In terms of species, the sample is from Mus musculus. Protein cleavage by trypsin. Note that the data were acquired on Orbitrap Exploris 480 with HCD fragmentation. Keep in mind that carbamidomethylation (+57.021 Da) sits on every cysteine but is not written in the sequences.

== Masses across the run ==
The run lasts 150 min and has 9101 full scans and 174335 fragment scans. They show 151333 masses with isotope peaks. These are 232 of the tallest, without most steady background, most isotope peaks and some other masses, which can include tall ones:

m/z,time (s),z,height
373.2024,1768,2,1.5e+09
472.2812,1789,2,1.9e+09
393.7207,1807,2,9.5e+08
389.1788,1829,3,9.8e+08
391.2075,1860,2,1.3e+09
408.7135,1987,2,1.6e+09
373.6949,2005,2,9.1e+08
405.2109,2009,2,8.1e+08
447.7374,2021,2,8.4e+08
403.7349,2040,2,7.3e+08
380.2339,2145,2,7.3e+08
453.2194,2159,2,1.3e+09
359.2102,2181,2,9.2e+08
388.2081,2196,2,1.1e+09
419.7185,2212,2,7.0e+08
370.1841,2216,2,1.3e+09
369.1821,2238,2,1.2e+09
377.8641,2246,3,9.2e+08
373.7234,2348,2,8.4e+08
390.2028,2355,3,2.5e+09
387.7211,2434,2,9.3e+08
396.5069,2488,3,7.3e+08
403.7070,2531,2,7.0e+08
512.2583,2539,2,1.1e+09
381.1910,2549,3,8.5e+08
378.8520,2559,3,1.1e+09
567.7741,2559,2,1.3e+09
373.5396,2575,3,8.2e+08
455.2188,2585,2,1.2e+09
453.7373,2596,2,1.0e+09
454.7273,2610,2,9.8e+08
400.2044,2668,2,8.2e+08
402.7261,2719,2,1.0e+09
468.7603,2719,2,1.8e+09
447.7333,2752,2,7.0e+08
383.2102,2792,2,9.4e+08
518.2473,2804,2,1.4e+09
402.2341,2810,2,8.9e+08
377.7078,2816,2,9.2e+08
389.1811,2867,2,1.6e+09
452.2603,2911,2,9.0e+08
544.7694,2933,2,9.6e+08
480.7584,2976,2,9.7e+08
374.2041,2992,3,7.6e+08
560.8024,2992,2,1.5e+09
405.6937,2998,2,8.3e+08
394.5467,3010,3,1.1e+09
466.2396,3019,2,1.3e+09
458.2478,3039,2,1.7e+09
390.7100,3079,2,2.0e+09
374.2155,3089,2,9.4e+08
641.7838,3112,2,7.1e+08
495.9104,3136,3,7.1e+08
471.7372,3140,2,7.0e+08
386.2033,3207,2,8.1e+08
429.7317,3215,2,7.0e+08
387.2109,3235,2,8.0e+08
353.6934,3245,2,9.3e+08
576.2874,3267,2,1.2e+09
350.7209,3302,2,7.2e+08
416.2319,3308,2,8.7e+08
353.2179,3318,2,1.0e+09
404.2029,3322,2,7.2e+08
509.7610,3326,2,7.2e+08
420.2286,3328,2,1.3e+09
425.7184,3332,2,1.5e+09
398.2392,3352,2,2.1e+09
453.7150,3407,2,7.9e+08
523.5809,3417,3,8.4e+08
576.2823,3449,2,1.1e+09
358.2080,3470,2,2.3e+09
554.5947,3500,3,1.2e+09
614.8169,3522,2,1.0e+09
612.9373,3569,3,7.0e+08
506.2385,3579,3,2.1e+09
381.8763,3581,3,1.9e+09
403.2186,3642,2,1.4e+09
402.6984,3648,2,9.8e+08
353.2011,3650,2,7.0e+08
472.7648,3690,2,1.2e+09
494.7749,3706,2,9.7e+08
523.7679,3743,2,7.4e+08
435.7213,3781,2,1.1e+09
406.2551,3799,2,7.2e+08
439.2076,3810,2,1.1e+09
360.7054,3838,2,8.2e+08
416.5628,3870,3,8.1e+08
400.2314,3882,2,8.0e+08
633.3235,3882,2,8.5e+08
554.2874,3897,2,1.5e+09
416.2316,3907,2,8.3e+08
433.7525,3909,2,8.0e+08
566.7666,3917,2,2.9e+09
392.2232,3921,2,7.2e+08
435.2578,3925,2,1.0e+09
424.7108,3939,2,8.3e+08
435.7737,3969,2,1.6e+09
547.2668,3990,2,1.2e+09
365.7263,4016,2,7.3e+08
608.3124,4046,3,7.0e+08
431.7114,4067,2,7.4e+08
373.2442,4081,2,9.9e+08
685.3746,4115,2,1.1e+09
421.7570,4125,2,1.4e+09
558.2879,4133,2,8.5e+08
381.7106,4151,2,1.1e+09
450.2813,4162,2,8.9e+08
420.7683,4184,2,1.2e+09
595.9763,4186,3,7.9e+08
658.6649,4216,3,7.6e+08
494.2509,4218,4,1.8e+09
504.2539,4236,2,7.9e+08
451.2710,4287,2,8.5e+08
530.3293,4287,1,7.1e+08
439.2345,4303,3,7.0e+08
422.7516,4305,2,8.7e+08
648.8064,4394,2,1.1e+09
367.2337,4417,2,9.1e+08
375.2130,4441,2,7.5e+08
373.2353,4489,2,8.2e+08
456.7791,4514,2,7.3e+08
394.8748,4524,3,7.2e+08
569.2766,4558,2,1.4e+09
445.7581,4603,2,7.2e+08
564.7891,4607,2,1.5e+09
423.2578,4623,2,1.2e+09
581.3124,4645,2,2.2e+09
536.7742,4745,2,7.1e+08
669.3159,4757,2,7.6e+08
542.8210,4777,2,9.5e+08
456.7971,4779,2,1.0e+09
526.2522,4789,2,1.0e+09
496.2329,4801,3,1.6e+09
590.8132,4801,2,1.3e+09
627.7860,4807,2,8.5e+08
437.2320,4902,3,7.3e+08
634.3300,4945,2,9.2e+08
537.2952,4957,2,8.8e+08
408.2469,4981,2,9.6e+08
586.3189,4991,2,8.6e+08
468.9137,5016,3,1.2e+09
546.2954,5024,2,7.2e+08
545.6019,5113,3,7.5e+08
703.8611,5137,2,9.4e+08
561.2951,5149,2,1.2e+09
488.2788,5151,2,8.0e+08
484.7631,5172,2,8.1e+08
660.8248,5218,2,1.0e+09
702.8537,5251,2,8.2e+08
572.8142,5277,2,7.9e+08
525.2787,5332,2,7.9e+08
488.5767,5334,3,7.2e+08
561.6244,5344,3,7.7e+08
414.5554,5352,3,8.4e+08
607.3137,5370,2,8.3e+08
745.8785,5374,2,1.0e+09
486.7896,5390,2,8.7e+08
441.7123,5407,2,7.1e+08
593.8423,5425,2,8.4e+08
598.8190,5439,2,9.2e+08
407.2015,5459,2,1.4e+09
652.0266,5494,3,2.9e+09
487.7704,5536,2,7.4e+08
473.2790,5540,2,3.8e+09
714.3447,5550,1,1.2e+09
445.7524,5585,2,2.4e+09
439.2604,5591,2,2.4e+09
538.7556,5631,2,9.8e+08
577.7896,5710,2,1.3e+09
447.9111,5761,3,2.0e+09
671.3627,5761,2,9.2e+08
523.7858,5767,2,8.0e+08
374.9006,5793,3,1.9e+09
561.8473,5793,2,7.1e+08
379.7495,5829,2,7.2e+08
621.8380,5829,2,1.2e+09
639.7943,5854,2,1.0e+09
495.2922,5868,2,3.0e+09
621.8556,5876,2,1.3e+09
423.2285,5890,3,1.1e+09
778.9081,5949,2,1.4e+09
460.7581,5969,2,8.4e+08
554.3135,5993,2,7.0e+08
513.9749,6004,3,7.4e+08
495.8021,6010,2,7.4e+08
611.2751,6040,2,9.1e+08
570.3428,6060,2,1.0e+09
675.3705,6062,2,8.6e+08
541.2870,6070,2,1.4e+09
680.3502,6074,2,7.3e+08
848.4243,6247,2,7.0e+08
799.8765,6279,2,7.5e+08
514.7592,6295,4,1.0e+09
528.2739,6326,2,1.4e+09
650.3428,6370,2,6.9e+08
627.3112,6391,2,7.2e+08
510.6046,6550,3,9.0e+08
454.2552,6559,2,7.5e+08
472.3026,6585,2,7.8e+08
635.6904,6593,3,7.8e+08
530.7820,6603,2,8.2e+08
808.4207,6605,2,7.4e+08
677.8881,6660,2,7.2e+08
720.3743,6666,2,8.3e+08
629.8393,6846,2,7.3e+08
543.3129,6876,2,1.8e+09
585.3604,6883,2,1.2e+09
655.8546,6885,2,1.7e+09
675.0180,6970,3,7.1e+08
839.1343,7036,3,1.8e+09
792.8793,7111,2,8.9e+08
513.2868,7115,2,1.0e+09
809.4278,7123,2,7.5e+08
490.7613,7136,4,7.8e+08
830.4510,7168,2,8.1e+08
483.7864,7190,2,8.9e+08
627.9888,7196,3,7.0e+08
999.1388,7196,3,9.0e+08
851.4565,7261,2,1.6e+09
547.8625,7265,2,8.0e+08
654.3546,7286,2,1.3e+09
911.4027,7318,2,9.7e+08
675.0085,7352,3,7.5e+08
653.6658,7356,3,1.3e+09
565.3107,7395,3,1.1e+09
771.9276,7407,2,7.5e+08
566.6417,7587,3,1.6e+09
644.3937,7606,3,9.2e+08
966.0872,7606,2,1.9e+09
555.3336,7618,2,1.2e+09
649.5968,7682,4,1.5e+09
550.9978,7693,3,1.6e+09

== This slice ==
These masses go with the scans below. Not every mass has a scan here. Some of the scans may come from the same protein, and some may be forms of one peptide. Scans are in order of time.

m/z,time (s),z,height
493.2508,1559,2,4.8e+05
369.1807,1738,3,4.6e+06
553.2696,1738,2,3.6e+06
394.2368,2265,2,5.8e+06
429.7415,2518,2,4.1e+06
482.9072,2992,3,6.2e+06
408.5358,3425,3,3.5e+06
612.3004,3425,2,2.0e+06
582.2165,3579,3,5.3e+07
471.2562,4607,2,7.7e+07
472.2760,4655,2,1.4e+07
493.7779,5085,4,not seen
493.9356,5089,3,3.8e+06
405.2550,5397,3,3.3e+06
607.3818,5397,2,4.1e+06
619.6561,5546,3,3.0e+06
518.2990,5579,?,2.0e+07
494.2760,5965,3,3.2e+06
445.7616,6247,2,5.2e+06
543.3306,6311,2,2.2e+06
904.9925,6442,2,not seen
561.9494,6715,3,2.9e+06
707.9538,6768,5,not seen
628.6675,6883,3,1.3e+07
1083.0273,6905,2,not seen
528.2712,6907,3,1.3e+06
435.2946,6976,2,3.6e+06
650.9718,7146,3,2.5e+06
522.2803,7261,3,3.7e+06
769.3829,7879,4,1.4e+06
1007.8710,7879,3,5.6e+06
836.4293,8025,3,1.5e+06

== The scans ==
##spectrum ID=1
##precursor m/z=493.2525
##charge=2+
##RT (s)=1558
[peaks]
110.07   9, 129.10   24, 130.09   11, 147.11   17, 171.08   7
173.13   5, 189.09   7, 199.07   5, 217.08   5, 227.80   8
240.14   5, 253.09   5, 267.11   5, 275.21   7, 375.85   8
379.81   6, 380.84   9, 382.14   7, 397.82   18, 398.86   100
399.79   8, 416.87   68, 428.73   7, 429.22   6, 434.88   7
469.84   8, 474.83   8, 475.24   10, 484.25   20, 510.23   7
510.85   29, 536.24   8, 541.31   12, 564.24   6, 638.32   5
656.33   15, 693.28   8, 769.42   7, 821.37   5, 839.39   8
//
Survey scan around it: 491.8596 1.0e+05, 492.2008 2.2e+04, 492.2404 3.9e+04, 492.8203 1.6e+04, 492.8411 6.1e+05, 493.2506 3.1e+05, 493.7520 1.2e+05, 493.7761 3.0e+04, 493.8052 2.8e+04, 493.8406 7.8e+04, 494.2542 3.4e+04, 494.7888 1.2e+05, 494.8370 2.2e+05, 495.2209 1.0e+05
Peak annotations:
H immonium	110.07
y1-H2O	129.10
y1-NH3	130.09
y1	147.11
a2	189.09
b2-H2O	199.07
b2	217.08
y2	275.21
int DHE	382.14
y7++	428.73
precursor-H2O++	484.25
int DHEK	510.23
y4	541.31
b5-H2O	564.24
y5-H2O	638.32
y5	656.33
b6-H2O	693.28
y6	769.42
b7-H2O	821.37
b7	839.39
Best candidate: ESIDHEKK
Confidence: 0.99
Not ruled out: none in contention

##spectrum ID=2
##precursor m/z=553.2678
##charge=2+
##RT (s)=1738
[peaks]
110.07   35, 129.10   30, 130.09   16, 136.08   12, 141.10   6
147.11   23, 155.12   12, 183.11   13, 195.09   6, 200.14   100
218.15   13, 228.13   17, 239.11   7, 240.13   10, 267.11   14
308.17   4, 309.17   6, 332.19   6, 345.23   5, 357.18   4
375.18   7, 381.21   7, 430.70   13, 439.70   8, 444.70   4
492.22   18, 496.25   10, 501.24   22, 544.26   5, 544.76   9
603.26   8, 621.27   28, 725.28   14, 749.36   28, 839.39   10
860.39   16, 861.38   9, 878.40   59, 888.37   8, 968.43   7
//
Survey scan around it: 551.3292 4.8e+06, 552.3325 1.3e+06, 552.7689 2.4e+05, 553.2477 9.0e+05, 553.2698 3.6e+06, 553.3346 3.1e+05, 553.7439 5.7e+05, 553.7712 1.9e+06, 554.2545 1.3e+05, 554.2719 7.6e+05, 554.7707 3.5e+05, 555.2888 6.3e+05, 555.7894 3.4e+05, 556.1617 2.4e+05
Peak annotations:
y1-H2O	129.10
y1-NH3	130.09
y1	147.11
a2	200.14
y2	218.15
b2	228.13
y3	332.19
b3	357.18
y6++	375.18
y7-H2O++	430.70
y7++	439.70
b7++	444.70
y4	492.22
y8++	496.25
precursor-H2O++	544.26
precursor-NH3++	544.76
y5-H2O	603.26
y5	621.27
y6	749.36
y7-H2O	860.39
y7-NH3	861.38
y7	878.40
Best candidate: NIEKECNAK
Confidence: 0.99
Not ruled out: none in contention
Looks chimeric with: HESQQDYAK/2 at m/z 553.25, with b2 267.11, y3 381.21, b6 725.28, y7 839.39, y8 968.43

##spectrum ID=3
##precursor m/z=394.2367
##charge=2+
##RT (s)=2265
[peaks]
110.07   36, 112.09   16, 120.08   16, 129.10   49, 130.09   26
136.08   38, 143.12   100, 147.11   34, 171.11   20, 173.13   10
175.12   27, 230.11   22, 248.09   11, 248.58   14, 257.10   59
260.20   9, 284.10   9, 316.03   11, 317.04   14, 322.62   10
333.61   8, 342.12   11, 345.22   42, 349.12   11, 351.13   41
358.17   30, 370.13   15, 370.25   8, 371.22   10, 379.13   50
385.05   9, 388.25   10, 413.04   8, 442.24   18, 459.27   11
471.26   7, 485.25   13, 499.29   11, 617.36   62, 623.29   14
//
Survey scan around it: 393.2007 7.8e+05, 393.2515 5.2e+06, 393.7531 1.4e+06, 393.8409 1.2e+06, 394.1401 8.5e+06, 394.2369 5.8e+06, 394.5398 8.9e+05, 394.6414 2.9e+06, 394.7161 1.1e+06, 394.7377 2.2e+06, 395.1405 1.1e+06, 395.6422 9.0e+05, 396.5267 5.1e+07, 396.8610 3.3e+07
Peak annotations:
y1-H2O	129.10
y1-NH3	130.09
a2	143.12
y1	147.11
b2	171.11
y2	260.20
int TQQ	358.17
y3	388.25
int TQQI	471.26
y4-NH3	499.29
y5	617.36
Best candidate: AVTQQIK
Confidence: 0.95
Not ruled out: none in contention

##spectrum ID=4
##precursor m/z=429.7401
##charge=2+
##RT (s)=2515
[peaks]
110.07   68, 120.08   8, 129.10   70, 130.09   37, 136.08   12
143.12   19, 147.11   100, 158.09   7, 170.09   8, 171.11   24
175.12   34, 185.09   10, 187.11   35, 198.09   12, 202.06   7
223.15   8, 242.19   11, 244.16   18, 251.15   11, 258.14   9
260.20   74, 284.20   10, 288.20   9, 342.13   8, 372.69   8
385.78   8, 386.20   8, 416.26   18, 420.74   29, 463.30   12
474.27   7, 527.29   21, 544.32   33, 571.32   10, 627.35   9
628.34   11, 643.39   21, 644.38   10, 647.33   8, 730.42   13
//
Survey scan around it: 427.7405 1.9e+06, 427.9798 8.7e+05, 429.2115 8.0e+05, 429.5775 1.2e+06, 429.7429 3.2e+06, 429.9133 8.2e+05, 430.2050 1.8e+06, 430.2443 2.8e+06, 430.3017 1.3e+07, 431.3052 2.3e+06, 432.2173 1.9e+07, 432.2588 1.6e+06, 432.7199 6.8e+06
Peak annotations:
y1-NH3	158.09
y1	175.12
b2-H2O	198.09
y2	288.20
y3	416.26
precursor-H2O++	420.74
y4-NH3	527.29
y4	544.32
y5	643.39
y6	730.42
Best candidate: QSVQQLR
Confidence: 0.90
Not ruled out: none in contention

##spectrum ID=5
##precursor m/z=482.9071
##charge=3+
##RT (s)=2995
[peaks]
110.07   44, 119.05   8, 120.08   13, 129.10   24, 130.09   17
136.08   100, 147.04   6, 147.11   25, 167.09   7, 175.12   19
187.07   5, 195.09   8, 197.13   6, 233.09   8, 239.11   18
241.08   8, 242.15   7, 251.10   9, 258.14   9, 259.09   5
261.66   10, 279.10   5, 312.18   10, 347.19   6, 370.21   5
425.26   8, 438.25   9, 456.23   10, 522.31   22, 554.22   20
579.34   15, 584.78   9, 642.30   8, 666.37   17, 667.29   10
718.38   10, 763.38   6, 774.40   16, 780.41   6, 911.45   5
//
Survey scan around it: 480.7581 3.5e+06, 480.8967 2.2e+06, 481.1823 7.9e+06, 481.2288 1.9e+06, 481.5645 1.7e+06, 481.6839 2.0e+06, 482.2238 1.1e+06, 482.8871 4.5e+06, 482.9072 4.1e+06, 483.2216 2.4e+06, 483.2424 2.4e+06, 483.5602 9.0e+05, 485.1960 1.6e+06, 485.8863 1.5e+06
Peak annotations:
H immonium	110.07
y1	175.12
b2	239.11
y4++	261.66
y2	312.18
y3	425.26
y8-H2O++	438.25
y4	522.31
b5	554.22
y5	579.34
y6	666.37
y7-NH3	763.38
y7	780.41
Best candidate: THAEDLNSGPLHR
Confidence: 0.99
Not ruled out: none in contention

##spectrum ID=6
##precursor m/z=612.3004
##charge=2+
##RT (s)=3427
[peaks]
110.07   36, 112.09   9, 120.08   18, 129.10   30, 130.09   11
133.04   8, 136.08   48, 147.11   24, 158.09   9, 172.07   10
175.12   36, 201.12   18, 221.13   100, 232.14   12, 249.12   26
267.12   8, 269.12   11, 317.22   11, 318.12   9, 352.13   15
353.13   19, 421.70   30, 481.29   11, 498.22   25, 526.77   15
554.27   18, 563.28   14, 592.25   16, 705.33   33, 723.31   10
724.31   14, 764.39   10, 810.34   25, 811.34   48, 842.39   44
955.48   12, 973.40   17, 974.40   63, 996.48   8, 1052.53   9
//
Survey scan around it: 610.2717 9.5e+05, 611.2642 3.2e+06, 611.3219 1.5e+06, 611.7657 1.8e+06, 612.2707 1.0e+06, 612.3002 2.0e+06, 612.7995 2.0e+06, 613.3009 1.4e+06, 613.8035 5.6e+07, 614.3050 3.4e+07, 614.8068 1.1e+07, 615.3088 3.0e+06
Peak annotations:
H immonium	110.07
R-NH3 immonium	112.09
C(cam) immonium	133.04
y1-NH3	158.09
b2	172.07
y1	175.12
b3	269.12
y6++	421.70
y8++	526.77
y4	592.25
y5	705.33
y6	842.39
y7	955.48
y8	1052.53
Best candidate: GNPLHLCQER
Confidence: 0.99
Not ruled out: none in contention
Looks chimeric with: TFYSCTTEGR/2 at m/z 611.26, with y2 232.14, b2 249.12, y5 563.28, y6 723.31, y7 810.34, y8 973.40

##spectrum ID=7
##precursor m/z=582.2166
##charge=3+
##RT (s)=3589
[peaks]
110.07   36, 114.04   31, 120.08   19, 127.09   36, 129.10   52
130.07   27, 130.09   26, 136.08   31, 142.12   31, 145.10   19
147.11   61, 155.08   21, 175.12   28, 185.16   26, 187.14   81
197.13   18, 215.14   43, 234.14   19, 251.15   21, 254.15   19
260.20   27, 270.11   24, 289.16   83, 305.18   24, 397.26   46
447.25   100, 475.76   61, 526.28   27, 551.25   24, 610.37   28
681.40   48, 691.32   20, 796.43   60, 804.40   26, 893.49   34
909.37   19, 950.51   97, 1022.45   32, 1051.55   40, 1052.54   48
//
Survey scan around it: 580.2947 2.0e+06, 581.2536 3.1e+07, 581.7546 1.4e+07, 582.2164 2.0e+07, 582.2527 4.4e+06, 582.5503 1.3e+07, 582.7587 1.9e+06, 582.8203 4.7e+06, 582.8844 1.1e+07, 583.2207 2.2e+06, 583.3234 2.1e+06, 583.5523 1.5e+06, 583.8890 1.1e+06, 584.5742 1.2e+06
Peak annotations: no ion series assigned
Best candidate: unknown
Seems to contain ions of: ITGPDANVHLK/2 at m/z 582.82, with y1 147.11, b2 215.14, y2 260.20, y3 397.26, y5 610.37, y6 681.40, y7 796.43, y8 893.49, y9 950.51, y10 1051.55

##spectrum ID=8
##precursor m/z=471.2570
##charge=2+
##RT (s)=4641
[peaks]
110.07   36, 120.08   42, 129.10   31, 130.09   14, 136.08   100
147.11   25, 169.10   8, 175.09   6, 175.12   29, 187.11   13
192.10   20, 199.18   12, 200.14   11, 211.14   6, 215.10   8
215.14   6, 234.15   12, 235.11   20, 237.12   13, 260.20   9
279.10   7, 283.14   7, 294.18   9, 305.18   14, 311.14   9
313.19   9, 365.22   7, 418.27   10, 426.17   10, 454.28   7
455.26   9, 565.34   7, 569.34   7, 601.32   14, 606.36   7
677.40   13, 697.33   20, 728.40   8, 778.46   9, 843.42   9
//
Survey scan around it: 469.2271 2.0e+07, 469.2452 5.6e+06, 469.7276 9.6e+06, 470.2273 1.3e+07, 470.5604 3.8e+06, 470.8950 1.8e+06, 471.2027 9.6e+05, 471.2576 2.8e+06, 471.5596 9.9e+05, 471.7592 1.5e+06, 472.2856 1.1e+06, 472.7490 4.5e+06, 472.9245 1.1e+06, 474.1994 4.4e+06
Peak annotations:
F immonium	120.08
y1-H2O	129.10
y1-NH3	130.09
Y immonium	136.08
y1	147.11
a2	237.12
y2	294.18
int ALQ	313.19
y3	365.22
y5	606.36
y6	677.40
Best candidate: YTALQAFK
Confidence: 0.99
Not ruled out: none in contention
Looks chimeric with: VDYFIASK/2 at m/z 471.75, with b2 215.10, y2 234.15, y3 305.18, y4 418.27, y5 565.34, y6 728.40, y7 843.42

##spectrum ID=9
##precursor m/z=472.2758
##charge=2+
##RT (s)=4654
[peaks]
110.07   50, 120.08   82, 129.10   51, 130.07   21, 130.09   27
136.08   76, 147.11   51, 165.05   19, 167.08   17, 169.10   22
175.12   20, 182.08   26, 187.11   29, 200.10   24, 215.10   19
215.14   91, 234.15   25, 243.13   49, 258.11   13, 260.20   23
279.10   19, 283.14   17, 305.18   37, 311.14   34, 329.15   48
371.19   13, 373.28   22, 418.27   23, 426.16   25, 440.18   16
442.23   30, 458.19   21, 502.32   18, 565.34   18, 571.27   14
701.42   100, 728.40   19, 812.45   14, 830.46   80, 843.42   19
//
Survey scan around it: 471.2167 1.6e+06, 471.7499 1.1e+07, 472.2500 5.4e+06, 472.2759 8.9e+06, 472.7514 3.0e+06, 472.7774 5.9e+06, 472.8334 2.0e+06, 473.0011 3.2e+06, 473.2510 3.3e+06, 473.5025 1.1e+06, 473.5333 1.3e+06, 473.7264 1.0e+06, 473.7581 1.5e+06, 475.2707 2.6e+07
Peak annotations:
y1-H2O	129.10
y1-NH3	130.09
y1	147.11
a2	215.14
b2	243.13
y2	260.20
int EAQ-H2O	311.14
int EAQ	329.15
int QEL	371.19
y3	373.28
b4	442.23
int EAQE	458.19
y4	502.32
b5	571.27
y6	701.42
y7-H2O	812.45
y7	830.46
Best candidate: IEAQELLK
Confidence: 0.99
Not ruled out: none in contention
Looks chimeric with: VDYFIASK/2 at m/z 471.75, with b2 215.10, y2 234.15, y3 305.18, y4 418.27, y5 565.34, y6 728.40, y7 843.42

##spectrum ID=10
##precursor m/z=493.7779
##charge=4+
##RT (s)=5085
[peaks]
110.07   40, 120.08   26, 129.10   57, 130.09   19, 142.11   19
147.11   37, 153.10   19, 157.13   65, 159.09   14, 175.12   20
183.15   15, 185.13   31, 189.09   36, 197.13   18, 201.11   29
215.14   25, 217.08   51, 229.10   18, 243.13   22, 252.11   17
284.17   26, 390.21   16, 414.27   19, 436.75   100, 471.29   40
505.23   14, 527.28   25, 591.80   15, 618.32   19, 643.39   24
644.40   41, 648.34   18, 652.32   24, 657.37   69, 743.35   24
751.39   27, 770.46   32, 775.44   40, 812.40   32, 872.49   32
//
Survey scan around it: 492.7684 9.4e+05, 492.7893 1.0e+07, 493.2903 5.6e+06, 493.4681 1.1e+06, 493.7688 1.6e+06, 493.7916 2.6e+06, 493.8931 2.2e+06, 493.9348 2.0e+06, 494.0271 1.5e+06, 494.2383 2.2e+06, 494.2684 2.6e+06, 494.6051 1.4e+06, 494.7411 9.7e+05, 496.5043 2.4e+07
Peak annotations:
H immonium	110.07
y1	175.12
y4	390.21
y10++	527.28
y11++	591.80
y6	618.32
y12++	648.34
y8	812.40
Best candidate: AAPPRALLELQGHLDGASR
Confidence: 0.90
Not ruled out: none in contention
Looks chimeric with: SEIWGPGLK/2 at m/z 493.77, with y1 147.11, b2 217.08, y4 414.27, y5 471.29, y6 657.37, y7 770.46

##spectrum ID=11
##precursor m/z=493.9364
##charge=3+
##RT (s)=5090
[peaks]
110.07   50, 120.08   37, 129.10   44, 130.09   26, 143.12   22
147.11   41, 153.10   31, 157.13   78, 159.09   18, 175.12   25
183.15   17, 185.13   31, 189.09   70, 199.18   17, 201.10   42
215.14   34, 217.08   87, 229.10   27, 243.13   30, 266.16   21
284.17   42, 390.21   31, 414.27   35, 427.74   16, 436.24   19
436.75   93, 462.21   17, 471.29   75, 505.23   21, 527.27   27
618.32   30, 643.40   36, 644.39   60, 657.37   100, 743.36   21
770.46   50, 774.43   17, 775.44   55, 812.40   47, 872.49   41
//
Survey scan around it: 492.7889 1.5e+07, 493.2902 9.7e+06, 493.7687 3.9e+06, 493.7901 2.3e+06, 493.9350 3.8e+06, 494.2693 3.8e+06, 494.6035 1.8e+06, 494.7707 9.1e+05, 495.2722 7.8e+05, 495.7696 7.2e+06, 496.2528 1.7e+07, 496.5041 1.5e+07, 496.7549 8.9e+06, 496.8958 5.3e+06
Against scan 10, the neutral mass is about 492.30 Da lighter. Recurring here: that scan's y1, y4, y6, y8 and y10++.
Peak annotations:
H immonium	110.07
a2	157.13
y1	175.12
b2	185.13
y4	390.21
y9-NH3++	462.21
y5	505.23
y10++	527.27
y6	618.32
y8	812.40
Best candidate: ALLELQGHLDGASR
Confidence: 0.99
Not ruled out: none in contention
Looks chimeric with: SEIWGPGLK/2 at m/z 493.77, with y1 147.11, b2 217.08, y4 414.27, y5 471.29, y6 657.37, y7 770.46

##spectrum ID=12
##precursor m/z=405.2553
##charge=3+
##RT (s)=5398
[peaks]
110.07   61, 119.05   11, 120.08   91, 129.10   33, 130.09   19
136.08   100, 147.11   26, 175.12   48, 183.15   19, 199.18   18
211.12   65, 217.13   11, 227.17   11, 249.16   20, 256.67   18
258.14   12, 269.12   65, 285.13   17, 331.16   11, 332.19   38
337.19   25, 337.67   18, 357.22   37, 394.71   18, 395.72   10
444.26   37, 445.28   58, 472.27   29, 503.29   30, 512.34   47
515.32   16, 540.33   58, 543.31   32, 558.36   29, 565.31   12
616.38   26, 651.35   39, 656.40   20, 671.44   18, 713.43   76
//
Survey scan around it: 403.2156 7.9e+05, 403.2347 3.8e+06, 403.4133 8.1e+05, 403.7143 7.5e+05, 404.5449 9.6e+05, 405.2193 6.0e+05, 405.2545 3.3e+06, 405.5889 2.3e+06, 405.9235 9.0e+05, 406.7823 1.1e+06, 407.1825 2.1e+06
Peak annotations:
y1-H2O	129.10
y1-NH3	130.09
y1	147.11
y2-NH3	258.14
b3	331.16
y3	332.19
y4	445.28
a5	515.32
b5	543.31
y5	558.36
b6	656.40
y6	671.44
Best candidate: KSDIVLLLGQK
Confidence: 0.99
Not ruled out: none in contention

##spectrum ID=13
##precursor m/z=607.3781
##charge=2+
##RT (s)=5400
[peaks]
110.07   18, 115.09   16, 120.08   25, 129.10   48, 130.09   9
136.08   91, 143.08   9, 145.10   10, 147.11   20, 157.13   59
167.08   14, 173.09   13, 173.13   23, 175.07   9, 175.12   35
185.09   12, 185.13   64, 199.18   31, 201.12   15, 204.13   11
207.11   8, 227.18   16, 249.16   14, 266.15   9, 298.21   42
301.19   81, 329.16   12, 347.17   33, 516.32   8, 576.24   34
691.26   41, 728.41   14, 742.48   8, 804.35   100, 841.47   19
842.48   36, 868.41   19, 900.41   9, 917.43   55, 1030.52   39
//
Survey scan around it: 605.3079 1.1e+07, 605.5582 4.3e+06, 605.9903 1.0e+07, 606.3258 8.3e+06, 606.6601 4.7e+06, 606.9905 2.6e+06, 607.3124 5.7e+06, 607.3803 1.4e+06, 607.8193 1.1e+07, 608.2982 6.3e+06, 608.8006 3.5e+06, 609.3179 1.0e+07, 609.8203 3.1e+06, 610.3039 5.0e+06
Peak annotations:
y1-H2O	129.10
y1-NH3	130.09
y1	147.11
Best candidate: KSDIVLLLGQK
Confidence: 0.60
Not ruled out: something unlisted (0.40)
Looks chimeric with: AILILDNDGDR/2 at m/z 607.82, with y1 175.12, b2 185.13, b3 298.21, y3 347.17, y5 576.24, y7 804.35, y8 917.43, y9 1030.52

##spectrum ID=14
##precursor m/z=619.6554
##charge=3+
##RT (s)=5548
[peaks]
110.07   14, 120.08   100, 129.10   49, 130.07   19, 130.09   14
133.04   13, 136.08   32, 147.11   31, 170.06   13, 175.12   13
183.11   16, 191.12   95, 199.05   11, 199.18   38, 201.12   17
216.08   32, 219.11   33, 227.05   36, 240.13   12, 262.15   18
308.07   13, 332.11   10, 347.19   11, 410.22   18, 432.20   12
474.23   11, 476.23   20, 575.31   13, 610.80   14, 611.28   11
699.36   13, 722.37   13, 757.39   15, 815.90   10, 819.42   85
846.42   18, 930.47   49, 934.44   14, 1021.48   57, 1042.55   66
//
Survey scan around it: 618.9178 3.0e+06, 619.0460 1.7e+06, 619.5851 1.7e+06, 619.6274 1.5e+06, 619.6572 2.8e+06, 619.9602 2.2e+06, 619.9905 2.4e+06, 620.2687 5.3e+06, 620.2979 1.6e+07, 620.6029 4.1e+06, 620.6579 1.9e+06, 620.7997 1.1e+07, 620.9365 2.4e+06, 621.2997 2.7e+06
Peak annotations:
F immonium	120.08
C(cam) immonium	133.04
y1	175.12
a2	199.18
y3	432.20
y6	699.36
y14++	815.90
y7	846.42
y9	1042.55
Best candidate: ILSDEEKPVFGPLPCR
Confidence: 0.90
Not ruled out: none in contention
Looks chimeric with: AFSDPFVEAEK/2 at m/z 620.30, with y1 147.11, b2 219.11, y3 347.19, y4 476.23, y6 722.37, y7 819.42, y8 934.44, y9 1021.48

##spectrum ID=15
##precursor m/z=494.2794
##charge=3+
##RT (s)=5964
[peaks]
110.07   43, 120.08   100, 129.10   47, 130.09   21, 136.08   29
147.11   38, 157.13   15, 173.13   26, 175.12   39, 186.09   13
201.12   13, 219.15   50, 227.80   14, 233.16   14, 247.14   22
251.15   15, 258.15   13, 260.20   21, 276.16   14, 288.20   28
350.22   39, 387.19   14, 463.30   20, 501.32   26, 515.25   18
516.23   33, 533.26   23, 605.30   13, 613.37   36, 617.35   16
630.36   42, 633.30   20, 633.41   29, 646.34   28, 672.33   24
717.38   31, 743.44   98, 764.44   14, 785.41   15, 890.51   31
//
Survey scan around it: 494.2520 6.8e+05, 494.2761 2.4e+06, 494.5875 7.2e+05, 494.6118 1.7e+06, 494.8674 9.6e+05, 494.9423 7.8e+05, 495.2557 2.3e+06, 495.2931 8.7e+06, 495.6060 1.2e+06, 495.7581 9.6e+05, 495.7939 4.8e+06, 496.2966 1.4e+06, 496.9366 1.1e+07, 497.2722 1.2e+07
Peak annotations:
H immonium	110.07
y1-H2O	129.10
y1-NH3	130.09
y1	147.11
y2-H2O	258.15
y2	276.16
b3	350.22
b4	463.30
y4-H2O	515.25
y4-NH3	516.23
y4	533.26
b6	633.41
y5	646.34
y6	717.38
b7	764.44
Best candidate: VLHLIGMALQEEK
Confidence: 0.99
Not ruled out: none in contention

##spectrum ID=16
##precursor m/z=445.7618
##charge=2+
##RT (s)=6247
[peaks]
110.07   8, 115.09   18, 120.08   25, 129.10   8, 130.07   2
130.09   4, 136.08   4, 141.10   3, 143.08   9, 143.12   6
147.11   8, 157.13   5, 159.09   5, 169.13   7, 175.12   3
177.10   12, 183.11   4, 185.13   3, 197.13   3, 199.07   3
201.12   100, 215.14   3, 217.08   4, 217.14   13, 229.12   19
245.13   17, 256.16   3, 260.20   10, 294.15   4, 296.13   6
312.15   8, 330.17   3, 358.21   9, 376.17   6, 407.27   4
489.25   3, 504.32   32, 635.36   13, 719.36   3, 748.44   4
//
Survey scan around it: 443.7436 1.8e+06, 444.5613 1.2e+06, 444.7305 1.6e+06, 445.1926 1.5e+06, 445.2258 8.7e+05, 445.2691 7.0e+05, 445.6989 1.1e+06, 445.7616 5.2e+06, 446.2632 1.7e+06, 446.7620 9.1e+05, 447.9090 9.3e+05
Peak annotations:
a2	115.09
F immonium	120.08
y1-H2O	129.10
y1-NH3	130.09
b2	143.08
y1	147.11
b3	256.16
y2	260.20
int PFL	358.21
int MPF	376.17
y3	407.27
int IMPF	489.25
y4	504.32
y5	635.36
y6	748.44
Best candidate: AAIMPFLK
Confidence: 0.99
Not ruled out: none in contention

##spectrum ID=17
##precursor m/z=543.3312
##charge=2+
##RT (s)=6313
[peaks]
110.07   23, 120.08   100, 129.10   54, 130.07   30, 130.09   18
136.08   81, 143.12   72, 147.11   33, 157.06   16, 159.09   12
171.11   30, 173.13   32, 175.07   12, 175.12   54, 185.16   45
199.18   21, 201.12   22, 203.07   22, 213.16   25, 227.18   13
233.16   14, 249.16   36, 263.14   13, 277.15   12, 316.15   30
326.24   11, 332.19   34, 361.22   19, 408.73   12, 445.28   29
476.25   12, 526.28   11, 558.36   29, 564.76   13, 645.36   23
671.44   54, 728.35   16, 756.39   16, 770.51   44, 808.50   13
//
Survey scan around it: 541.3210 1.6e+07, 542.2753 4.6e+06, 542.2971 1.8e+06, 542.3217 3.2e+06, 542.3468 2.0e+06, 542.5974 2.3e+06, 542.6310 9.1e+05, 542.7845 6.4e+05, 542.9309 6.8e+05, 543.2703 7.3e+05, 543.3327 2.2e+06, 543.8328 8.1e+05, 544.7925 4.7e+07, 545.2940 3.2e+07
Compared with scan 12, this peptide measures about 128.10 Da lighter. Shared peaks include that scan's y1, y3, y4, y5 and y6. Moved by the same mass: that scan's b3 to 203.07 (b2 here).
Peak annotations:
y1-H2O	129.10
y1-NH3	130.09
y1	147.11
a2	175.07
b2	203.07
b3	316.15
int IVL	326.24
y3	332.19
y4	445.28
y5	558.36
y6	671.44
y7	770.51
Best candidate: SDIVLLLGQK
Confidence: 0.99
Not ruled out: none in contention

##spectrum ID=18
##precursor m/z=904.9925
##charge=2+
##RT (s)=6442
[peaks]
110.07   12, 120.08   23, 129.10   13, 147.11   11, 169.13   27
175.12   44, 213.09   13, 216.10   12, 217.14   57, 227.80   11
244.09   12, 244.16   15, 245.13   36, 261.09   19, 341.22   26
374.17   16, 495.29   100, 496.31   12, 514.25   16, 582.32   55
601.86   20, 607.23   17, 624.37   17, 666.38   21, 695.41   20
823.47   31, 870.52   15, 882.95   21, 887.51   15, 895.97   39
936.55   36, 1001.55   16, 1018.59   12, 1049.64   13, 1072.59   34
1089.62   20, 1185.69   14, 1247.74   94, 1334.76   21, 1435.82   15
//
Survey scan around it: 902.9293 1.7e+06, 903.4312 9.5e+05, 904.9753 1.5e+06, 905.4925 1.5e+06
Peak annotations:
y1-H2O	129.10
y1	147.11
a2	217.14
y2	244.16
b2	245.13
int ME	261.09
y3	341.22
b3	374.17
y5	495.29
y6	582.32
y12++	624.37
y7	695.41
y8	823.47
y9	936.55
y10	1049.64
y12	1247.74
y13	1334.76
y14	1435.82
Best candidate: IMETSPTLLQISPGPPK
Confidence: 0.99
Not ruled out: none in contention

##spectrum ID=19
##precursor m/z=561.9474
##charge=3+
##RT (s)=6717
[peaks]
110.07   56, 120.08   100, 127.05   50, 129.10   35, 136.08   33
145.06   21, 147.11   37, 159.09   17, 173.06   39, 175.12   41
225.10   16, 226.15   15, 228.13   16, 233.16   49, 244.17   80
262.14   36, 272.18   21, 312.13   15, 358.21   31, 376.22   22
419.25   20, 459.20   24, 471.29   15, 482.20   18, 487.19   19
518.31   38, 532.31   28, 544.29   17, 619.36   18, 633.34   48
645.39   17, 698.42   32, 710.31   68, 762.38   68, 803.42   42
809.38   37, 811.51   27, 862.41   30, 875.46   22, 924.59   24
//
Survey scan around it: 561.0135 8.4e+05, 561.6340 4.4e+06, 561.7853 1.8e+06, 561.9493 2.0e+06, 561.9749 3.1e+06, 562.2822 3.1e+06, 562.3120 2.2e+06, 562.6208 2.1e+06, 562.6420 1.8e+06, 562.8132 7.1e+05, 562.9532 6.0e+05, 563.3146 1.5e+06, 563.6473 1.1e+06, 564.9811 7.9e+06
Peak annotations:
H immonium	110.07
y1	175.12
y3	419.25
b4	482.20
y4	518.31
y5	633.34
b6	710.31
y6	762.38
b7	809.38
y7	875.46
Best candidate: HTQDIDVIEDVMLR
Confidence: 0.99
Not ruled out: none in contention
Looks chimeric with: GDQFSSHLINLLNPK/3 at m/z 561.63, with y1 147.11, b2 173.06, y2 244.17, y3 358.21, y4 471.29, y6 698.42, y7 811.51, y8 924.59

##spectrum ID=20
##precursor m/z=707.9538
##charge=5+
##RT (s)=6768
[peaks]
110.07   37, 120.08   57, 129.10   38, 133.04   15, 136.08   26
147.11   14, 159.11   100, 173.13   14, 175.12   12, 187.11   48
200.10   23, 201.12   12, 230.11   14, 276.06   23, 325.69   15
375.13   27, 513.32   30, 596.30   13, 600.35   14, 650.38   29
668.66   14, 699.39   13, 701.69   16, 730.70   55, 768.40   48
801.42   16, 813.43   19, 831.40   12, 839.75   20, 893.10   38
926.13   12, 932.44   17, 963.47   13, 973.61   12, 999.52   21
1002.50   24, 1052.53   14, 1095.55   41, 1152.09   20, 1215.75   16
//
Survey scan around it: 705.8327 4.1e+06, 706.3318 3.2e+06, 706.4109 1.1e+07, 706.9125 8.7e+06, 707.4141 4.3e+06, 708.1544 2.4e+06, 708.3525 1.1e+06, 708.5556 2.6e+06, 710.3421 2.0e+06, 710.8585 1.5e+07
Peak annotations:
H immonium	110.07
C(cam) immonium	133.04
Y immonium	136.08
a2	159.11
int IS-CO	173.13
y1	175.12
b2	187.11
int IS	201.12
int TQ	230.11
int CD	276.06
y6++	325.69
int VCD	375.13
y5	513.32
y6	650.38
y17+++	668.66
y18+++	701.69
y19+++	730.70
y20+++	768.40
y21+++	801.42
y7	813.43
y14++	831.40
y22+++	839.75
y23+++	893.10
y24+++	926.13
y8	999.52
y17++	1002.50
y19++	1095.55
y20++	1152.09
Best candidate: SVLGSSTQVCDVISVGERPLAEHDWYHGAIPR
Confidence: 0.90
Not ruled out: none in contention

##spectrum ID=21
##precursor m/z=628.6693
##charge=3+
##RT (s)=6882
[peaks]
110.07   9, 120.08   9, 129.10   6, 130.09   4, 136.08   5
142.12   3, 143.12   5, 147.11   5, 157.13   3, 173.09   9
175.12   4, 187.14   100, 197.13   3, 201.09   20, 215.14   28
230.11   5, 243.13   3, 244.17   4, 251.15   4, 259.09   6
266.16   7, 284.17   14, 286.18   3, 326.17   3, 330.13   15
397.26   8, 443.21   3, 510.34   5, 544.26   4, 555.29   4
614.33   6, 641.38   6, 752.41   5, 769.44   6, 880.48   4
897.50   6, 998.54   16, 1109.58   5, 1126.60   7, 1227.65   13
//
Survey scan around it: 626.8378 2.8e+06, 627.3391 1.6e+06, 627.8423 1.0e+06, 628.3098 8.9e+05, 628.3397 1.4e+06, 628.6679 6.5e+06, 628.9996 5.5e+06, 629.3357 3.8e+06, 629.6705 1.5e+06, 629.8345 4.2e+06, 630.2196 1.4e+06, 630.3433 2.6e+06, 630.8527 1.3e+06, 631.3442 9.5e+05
Peak annotations:
H immonium	110.07
y1-H2O	129.10
y1-NH3	130.09
y1	147.11
int AE-CO	173.09
a2	187.14
b2-H2O	197.13
int AE	201.09
b2	215.14
int TQ	230.11
int EL	243.13
int LH	251.15
int EE	259.09
y2-H2O	266.16
y2	284.17
b3	286.18
int AEE	330.13
y3	397.26
int LAEE	443.21
y4	510.34
b5	544.26
y9-NH3++	555.29
y10++	614.33
y5	641.38
y6-NH3	752.41
y6	769.44
y7-NH3	880.48
y7	897.50
y8	998.54
y9-NH3	1109.58
y9	1126.60
y10	1227.65
Best candidate: TLAEELTQTQQMLLHK
Confidence: 0.99
Not ruled out: none in contention

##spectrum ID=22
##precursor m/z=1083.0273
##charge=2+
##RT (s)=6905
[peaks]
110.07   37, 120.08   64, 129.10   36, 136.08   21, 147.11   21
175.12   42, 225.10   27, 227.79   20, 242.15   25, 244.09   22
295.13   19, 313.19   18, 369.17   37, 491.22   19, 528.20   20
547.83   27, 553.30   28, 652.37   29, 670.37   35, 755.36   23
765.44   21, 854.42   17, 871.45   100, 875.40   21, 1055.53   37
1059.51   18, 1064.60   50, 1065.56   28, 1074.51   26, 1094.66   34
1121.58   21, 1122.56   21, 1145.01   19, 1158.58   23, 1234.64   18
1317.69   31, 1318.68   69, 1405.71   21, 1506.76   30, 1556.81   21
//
Peak annotations:
H immonium	110.07
y1-H2O	129.10
y1	147.11
b5	528.20
b8	875.40
b10	1059.51
precursor-NH3++	1074.51
b11	1158.58
Best candidate: PGEDEPLHALVTANTMENVK
Confidence: 0.70
Not ruled out: something unlisted (0.30)

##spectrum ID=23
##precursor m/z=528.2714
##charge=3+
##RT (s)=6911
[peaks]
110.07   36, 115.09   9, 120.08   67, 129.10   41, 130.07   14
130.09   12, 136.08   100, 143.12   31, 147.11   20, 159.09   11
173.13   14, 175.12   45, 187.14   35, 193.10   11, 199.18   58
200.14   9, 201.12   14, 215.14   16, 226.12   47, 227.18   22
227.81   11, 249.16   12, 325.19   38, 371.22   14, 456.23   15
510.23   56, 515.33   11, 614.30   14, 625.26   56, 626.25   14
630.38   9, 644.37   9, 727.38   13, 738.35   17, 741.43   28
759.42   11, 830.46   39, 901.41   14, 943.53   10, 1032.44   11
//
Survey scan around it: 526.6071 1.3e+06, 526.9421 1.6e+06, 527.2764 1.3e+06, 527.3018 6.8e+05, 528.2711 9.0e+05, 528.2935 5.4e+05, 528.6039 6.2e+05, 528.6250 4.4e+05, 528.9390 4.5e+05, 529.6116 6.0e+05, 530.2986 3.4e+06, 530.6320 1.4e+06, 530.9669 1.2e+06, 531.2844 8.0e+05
Peak annotations:
Y immonium	136.08
y1	175.12
a2	199.18
b2	227.18
int PQV	325.19
int PQVM	456.23
y4	510.23
y5	625.26
y6	738.35
y7	901.41
y8	1032.44
Best candidate: LLPQVMYLDGYDR
Confidence: 0.99
Not ruled out: none in contention

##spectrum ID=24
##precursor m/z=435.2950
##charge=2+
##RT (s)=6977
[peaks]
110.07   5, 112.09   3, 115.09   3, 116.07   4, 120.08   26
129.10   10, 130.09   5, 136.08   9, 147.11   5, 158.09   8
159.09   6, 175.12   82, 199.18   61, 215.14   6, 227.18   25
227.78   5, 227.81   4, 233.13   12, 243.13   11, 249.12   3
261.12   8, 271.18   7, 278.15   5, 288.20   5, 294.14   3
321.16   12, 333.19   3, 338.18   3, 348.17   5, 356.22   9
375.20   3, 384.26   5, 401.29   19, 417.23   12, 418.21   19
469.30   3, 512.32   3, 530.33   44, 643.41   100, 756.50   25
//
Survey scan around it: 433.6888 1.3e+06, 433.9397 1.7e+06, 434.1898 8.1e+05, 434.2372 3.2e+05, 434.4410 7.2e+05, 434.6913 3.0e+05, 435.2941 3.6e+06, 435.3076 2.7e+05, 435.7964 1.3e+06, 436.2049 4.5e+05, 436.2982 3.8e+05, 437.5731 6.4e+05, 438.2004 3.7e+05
Peak annotations: no ion series assigned
Best candidate: no peptide assigned

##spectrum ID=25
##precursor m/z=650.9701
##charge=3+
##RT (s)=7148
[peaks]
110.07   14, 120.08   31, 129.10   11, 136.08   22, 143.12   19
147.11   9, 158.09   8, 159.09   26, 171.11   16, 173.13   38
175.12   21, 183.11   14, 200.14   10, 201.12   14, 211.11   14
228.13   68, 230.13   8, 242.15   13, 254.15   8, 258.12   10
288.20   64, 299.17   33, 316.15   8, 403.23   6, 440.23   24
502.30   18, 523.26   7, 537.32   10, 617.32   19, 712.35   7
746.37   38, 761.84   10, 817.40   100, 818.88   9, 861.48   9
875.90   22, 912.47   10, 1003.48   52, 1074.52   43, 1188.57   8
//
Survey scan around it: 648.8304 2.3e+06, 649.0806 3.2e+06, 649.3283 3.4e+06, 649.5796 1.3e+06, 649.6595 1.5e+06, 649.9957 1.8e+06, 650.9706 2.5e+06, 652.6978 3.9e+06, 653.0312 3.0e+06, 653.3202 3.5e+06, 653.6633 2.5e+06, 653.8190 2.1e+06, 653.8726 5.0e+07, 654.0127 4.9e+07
Peak annotations:
F immonium	120.08
Y immonium	136.08
y1-NH3	158.09
a2	173.13
y1	175.12
b2-H2O	183.11
b2	201.12
int LNA	299.17
b3	316.15
y4	523.26
y12++	761.84
y14++	875.90
Best candidate: SLDLFNCEVTNLNAYR and a sodium ion in place of a proton (+21.982 Da), position not fixed by the fragments
Confidence: 0.40
Not ruled out: something unlisted (0.60)

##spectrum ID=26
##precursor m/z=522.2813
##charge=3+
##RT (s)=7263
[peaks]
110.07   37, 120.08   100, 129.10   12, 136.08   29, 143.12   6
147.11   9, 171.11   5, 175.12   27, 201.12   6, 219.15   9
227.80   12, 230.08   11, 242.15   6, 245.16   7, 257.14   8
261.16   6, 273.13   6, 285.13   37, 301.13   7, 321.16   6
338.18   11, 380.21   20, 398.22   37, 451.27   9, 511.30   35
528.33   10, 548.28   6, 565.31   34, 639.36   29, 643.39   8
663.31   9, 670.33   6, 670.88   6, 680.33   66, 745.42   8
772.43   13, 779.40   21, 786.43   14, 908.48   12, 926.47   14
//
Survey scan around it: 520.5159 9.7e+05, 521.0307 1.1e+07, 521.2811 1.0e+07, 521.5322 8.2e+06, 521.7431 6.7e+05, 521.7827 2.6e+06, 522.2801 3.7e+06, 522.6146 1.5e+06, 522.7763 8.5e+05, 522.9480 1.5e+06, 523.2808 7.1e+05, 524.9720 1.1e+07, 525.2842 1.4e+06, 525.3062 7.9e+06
Peak annotations:
H immonium	110.07
F immonium	120.08
Y immonium	136.08
y1	175.12
int DN	230.08
a2	257.14
int FI	261.16
b2	285.13
y2-NH3	321.16
y2	338.18
b3-H2O	380.21
b3	398.22
y3	451.27
b4	511.30
y4-NH3	548.28
y4	565.31
b5	639.36
y5-NH3	663.31
y5	680.33
y6	779.40
b6	786.43
y7	926.47
Best candidate: HFIIQFVDNLYR
Confidence: 0.99
Not ruled out: none in contention

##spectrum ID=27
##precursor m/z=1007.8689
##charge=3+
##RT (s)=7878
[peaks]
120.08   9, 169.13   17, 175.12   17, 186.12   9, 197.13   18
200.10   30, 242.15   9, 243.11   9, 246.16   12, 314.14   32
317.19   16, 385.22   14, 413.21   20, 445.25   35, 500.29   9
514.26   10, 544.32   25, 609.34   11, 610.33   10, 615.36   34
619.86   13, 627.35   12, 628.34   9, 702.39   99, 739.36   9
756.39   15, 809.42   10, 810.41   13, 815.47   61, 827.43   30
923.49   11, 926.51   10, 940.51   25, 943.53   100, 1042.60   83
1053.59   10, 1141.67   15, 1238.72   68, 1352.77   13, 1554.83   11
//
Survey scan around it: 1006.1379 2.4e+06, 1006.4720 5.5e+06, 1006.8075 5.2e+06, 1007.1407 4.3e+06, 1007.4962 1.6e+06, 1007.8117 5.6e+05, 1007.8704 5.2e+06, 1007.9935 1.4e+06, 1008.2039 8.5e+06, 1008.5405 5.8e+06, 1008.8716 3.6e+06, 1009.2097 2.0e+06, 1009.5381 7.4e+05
Peak annotations:
int PV-CO	169.13
y1	175.12
int PV	197.13
b2	200.10
int LQ	242.15
int QN	243.11
y2	246.16
b3	314.14
y3	317.19
a4	385.22
b4	413.21
y4	445.25
b5	514.26
y5	544.32
b6-H2O	609.34
b6-NH3	610.33
y6	615.36
y12++	619.86
b6	627.35
y7	702.39
b7-NH3	739.36
b7	756.39
b8-H2O	809.42
b8-NH3	810.41
y8	815.47
b8	827.43
b9-NH3	923.49
y9-NH3	926.51
b9	940.51
y9	943.53
y10	1042.60
b10	1053.59
y11	1141.67
y12	1238.72
y13	1352.77
Best candidate: AQNVTLEAILQNATSDNPVVQLSAVQAAR
Confidence: 0.99
Not ruled out: none in contention

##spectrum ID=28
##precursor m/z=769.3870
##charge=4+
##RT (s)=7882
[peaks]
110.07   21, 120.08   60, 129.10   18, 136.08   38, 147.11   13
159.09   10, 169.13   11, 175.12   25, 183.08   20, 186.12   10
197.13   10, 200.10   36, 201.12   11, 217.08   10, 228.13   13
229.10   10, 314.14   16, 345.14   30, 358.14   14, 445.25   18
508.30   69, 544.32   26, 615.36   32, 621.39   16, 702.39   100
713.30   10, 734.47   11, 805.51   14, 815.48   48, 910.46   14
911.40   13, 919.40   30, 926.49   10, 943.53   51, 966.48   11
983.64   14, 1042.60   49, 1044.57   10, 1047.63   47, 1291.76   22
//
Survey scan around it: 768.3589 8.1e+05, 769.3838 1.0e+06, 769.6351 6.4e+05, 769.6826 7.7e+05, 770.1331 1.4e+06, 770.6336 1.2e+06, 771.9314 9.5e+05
Peak annotations:
int PV-CO	169.13
y1	175.12
b2-NH3	183.08
int PV	197.13
b2	200.10
int VT	201.12
int VQ	228.13
b3	314.14
y4	445.25
y5	544.32
y6	615.36
y7	702.39
y8	815.48
y9-NH3	926.49
y9	943.53
y10	1042.60
Best candidate: AQNVTLEAILQNATSDNPVVQLSAVQAAR with an iron(III) ion in place of three protons (+52.911 Da); the site is not settled
Confidence: 0.40
Not ruled out: something unlisted (0.60)

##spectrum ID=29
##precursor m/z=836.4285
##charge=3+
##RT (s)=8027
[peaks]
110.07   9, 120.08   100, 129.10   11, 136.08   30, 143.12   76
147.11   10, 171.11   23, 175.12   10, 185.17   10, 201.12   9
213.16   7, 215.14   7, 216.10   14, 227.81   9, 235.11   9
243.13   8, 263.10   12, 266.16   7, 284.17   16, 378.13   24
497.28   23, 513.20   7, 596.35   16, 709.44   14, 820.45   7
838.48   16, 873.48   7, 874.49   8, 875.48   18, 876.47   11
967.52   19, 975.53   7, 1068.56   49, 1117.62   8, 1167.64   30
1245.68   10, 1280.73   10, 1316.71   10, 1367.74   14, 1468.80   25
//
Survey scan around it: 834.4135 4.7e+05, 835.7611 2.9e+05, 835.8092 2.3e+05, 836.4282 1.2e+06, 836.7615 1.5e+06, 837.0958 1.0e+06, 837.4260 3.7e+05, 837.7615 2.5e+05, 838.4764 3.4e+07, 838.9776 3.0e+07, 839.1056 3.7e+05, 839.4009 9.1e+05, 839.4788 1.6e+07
Peak annotations:
H immonium	110.07
F immonium	120.08
y1-H2O	129.10
Y immonium	136.08
a2	143.12
y1	147.11
b2	171.11
int LV-CO	185.17
int SL	201.12
int LV	213.16
int IT	215.14
int SQ	216.10
int FD-CO	235.11
int EI	243.13
int FD	263.10
y2-H2O	266.16
y2	284.17
int FDD	378.13
y4	497.28
y5	596.35
y7	838.48
y8	967.52
y9	1068.56
y10	1167.64
y11	1280.73
y13	1468.80
Best candidate: GIFDDYSQITSLVTEEIVNVHK
Confidence: 0.99
Not ruled out: none in contention

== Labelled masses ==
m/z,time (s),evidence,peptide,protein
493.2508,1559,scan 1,ESIDHEKK,Rps6ka3
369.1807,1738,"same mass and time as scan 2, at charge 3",NIEKECNAK,Sf1
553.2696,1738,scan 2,NIEKECNAK,Sf1
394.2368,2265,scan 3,AVTQQIK,Ubr2
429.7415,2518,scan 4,QSVQQLR,Fer
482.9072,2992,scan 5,THAEDLNSGPLHR,Fer
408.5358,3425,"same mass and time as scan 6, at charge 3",GNPLHLCQER,Ubr2
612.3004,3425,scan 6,GNPLHLCQER,Ubr2
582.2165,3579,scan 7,unassigned,-
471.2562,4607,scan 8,YTALQAFK,Ubr2
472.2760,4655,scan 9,IEAQELLK,Fer
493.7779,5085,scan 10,AAPPRALLELQGHLDGASR,Rab11fip5
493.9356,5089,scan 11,ALLELQGHLDGASR,Rab11fip5
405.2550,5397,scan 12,KSDIVLLLGQK,Fer
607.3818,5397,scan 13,KSDIVLLLGQK (uncertain),"Fer, if the peptide is right"
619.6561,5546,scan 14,ILSDEEKPVFGPLPCR,Ubr2
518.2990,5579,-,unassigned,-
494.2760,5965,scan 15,VLHLIGMALQEEK,Ubr2
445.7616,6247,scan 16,AAIMPFLK,Ubr2
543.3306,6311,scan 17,SDIVLLLGQK,Fer
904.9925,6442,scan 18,IMETSPTLLQISPGPPK,Rab11fip5
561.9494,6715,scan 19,HTQDIDVIEDVMLR,Endod1
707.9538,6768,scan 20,SVLGSSTQVCDVISVGERPLAEHDWYHGAIPR,Fer
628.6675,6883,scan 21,TLAEELTQTQQMLLHK,Fer
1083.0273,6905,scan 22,PGEDEPLHALVTANTMENVK (uncertain),"Sf1, if the peptide is right"
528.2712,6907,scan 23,LLPQVMYLDGYDR,Anp32a
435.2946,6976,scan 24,unassigned,-
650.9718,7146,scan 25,SLDLFNCEVTNLNAYR with a sodium ion in place of a proton (+21.982 Da) (unlocalised) (only a guess),"Anp32a, if the peptide is right"
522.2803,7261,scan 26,HFIIQFVDNLYR,Fer
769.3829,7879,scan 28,AQNVTLEAILQNATSDNPVVQLSAVQAAR with an iron(III) ion in place of three protons (+52.911 Da); the site is not settled (only a guess),"Kpna3, if the peptide is right"
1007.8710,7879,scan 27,AQNVTLEAILQNATSDNPVVQLSAVQAAR,Kpna3
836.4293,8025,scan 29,GIFDDYSQITSLVTEEIVNVHK,Fer

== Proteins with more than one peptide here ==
- Scans 3, 6, 8, 14, 15 and 16: 6 peptides of E3 ubiquitin-protein ligase UBR2 (Ubr2, Q6WKZ8). These scans cover residues 463-470, 924-936, 1249-1255, 1346-1361, 1510-1517 and 1711-1720 of its 1755 residues.
- Scans 4, 5, 9, 12, 17, 20, 21, 26 and 29: 9 peptides of Tyrosine-protein kinase Fer (Fer, P70451). These scans cover residues 87-99, 224-245, 311-326, 347-357, 365-371, 437-476 and 505-516 of its 823 residues. Scan 13 may belong here too.
- Scans 10, 11 and 18: 3 peptides of Rab11 family-interacting protein 5 (Rab11fip5, Q8R361). These scans cover residues 315-333 and 629-645 of its 645 residues.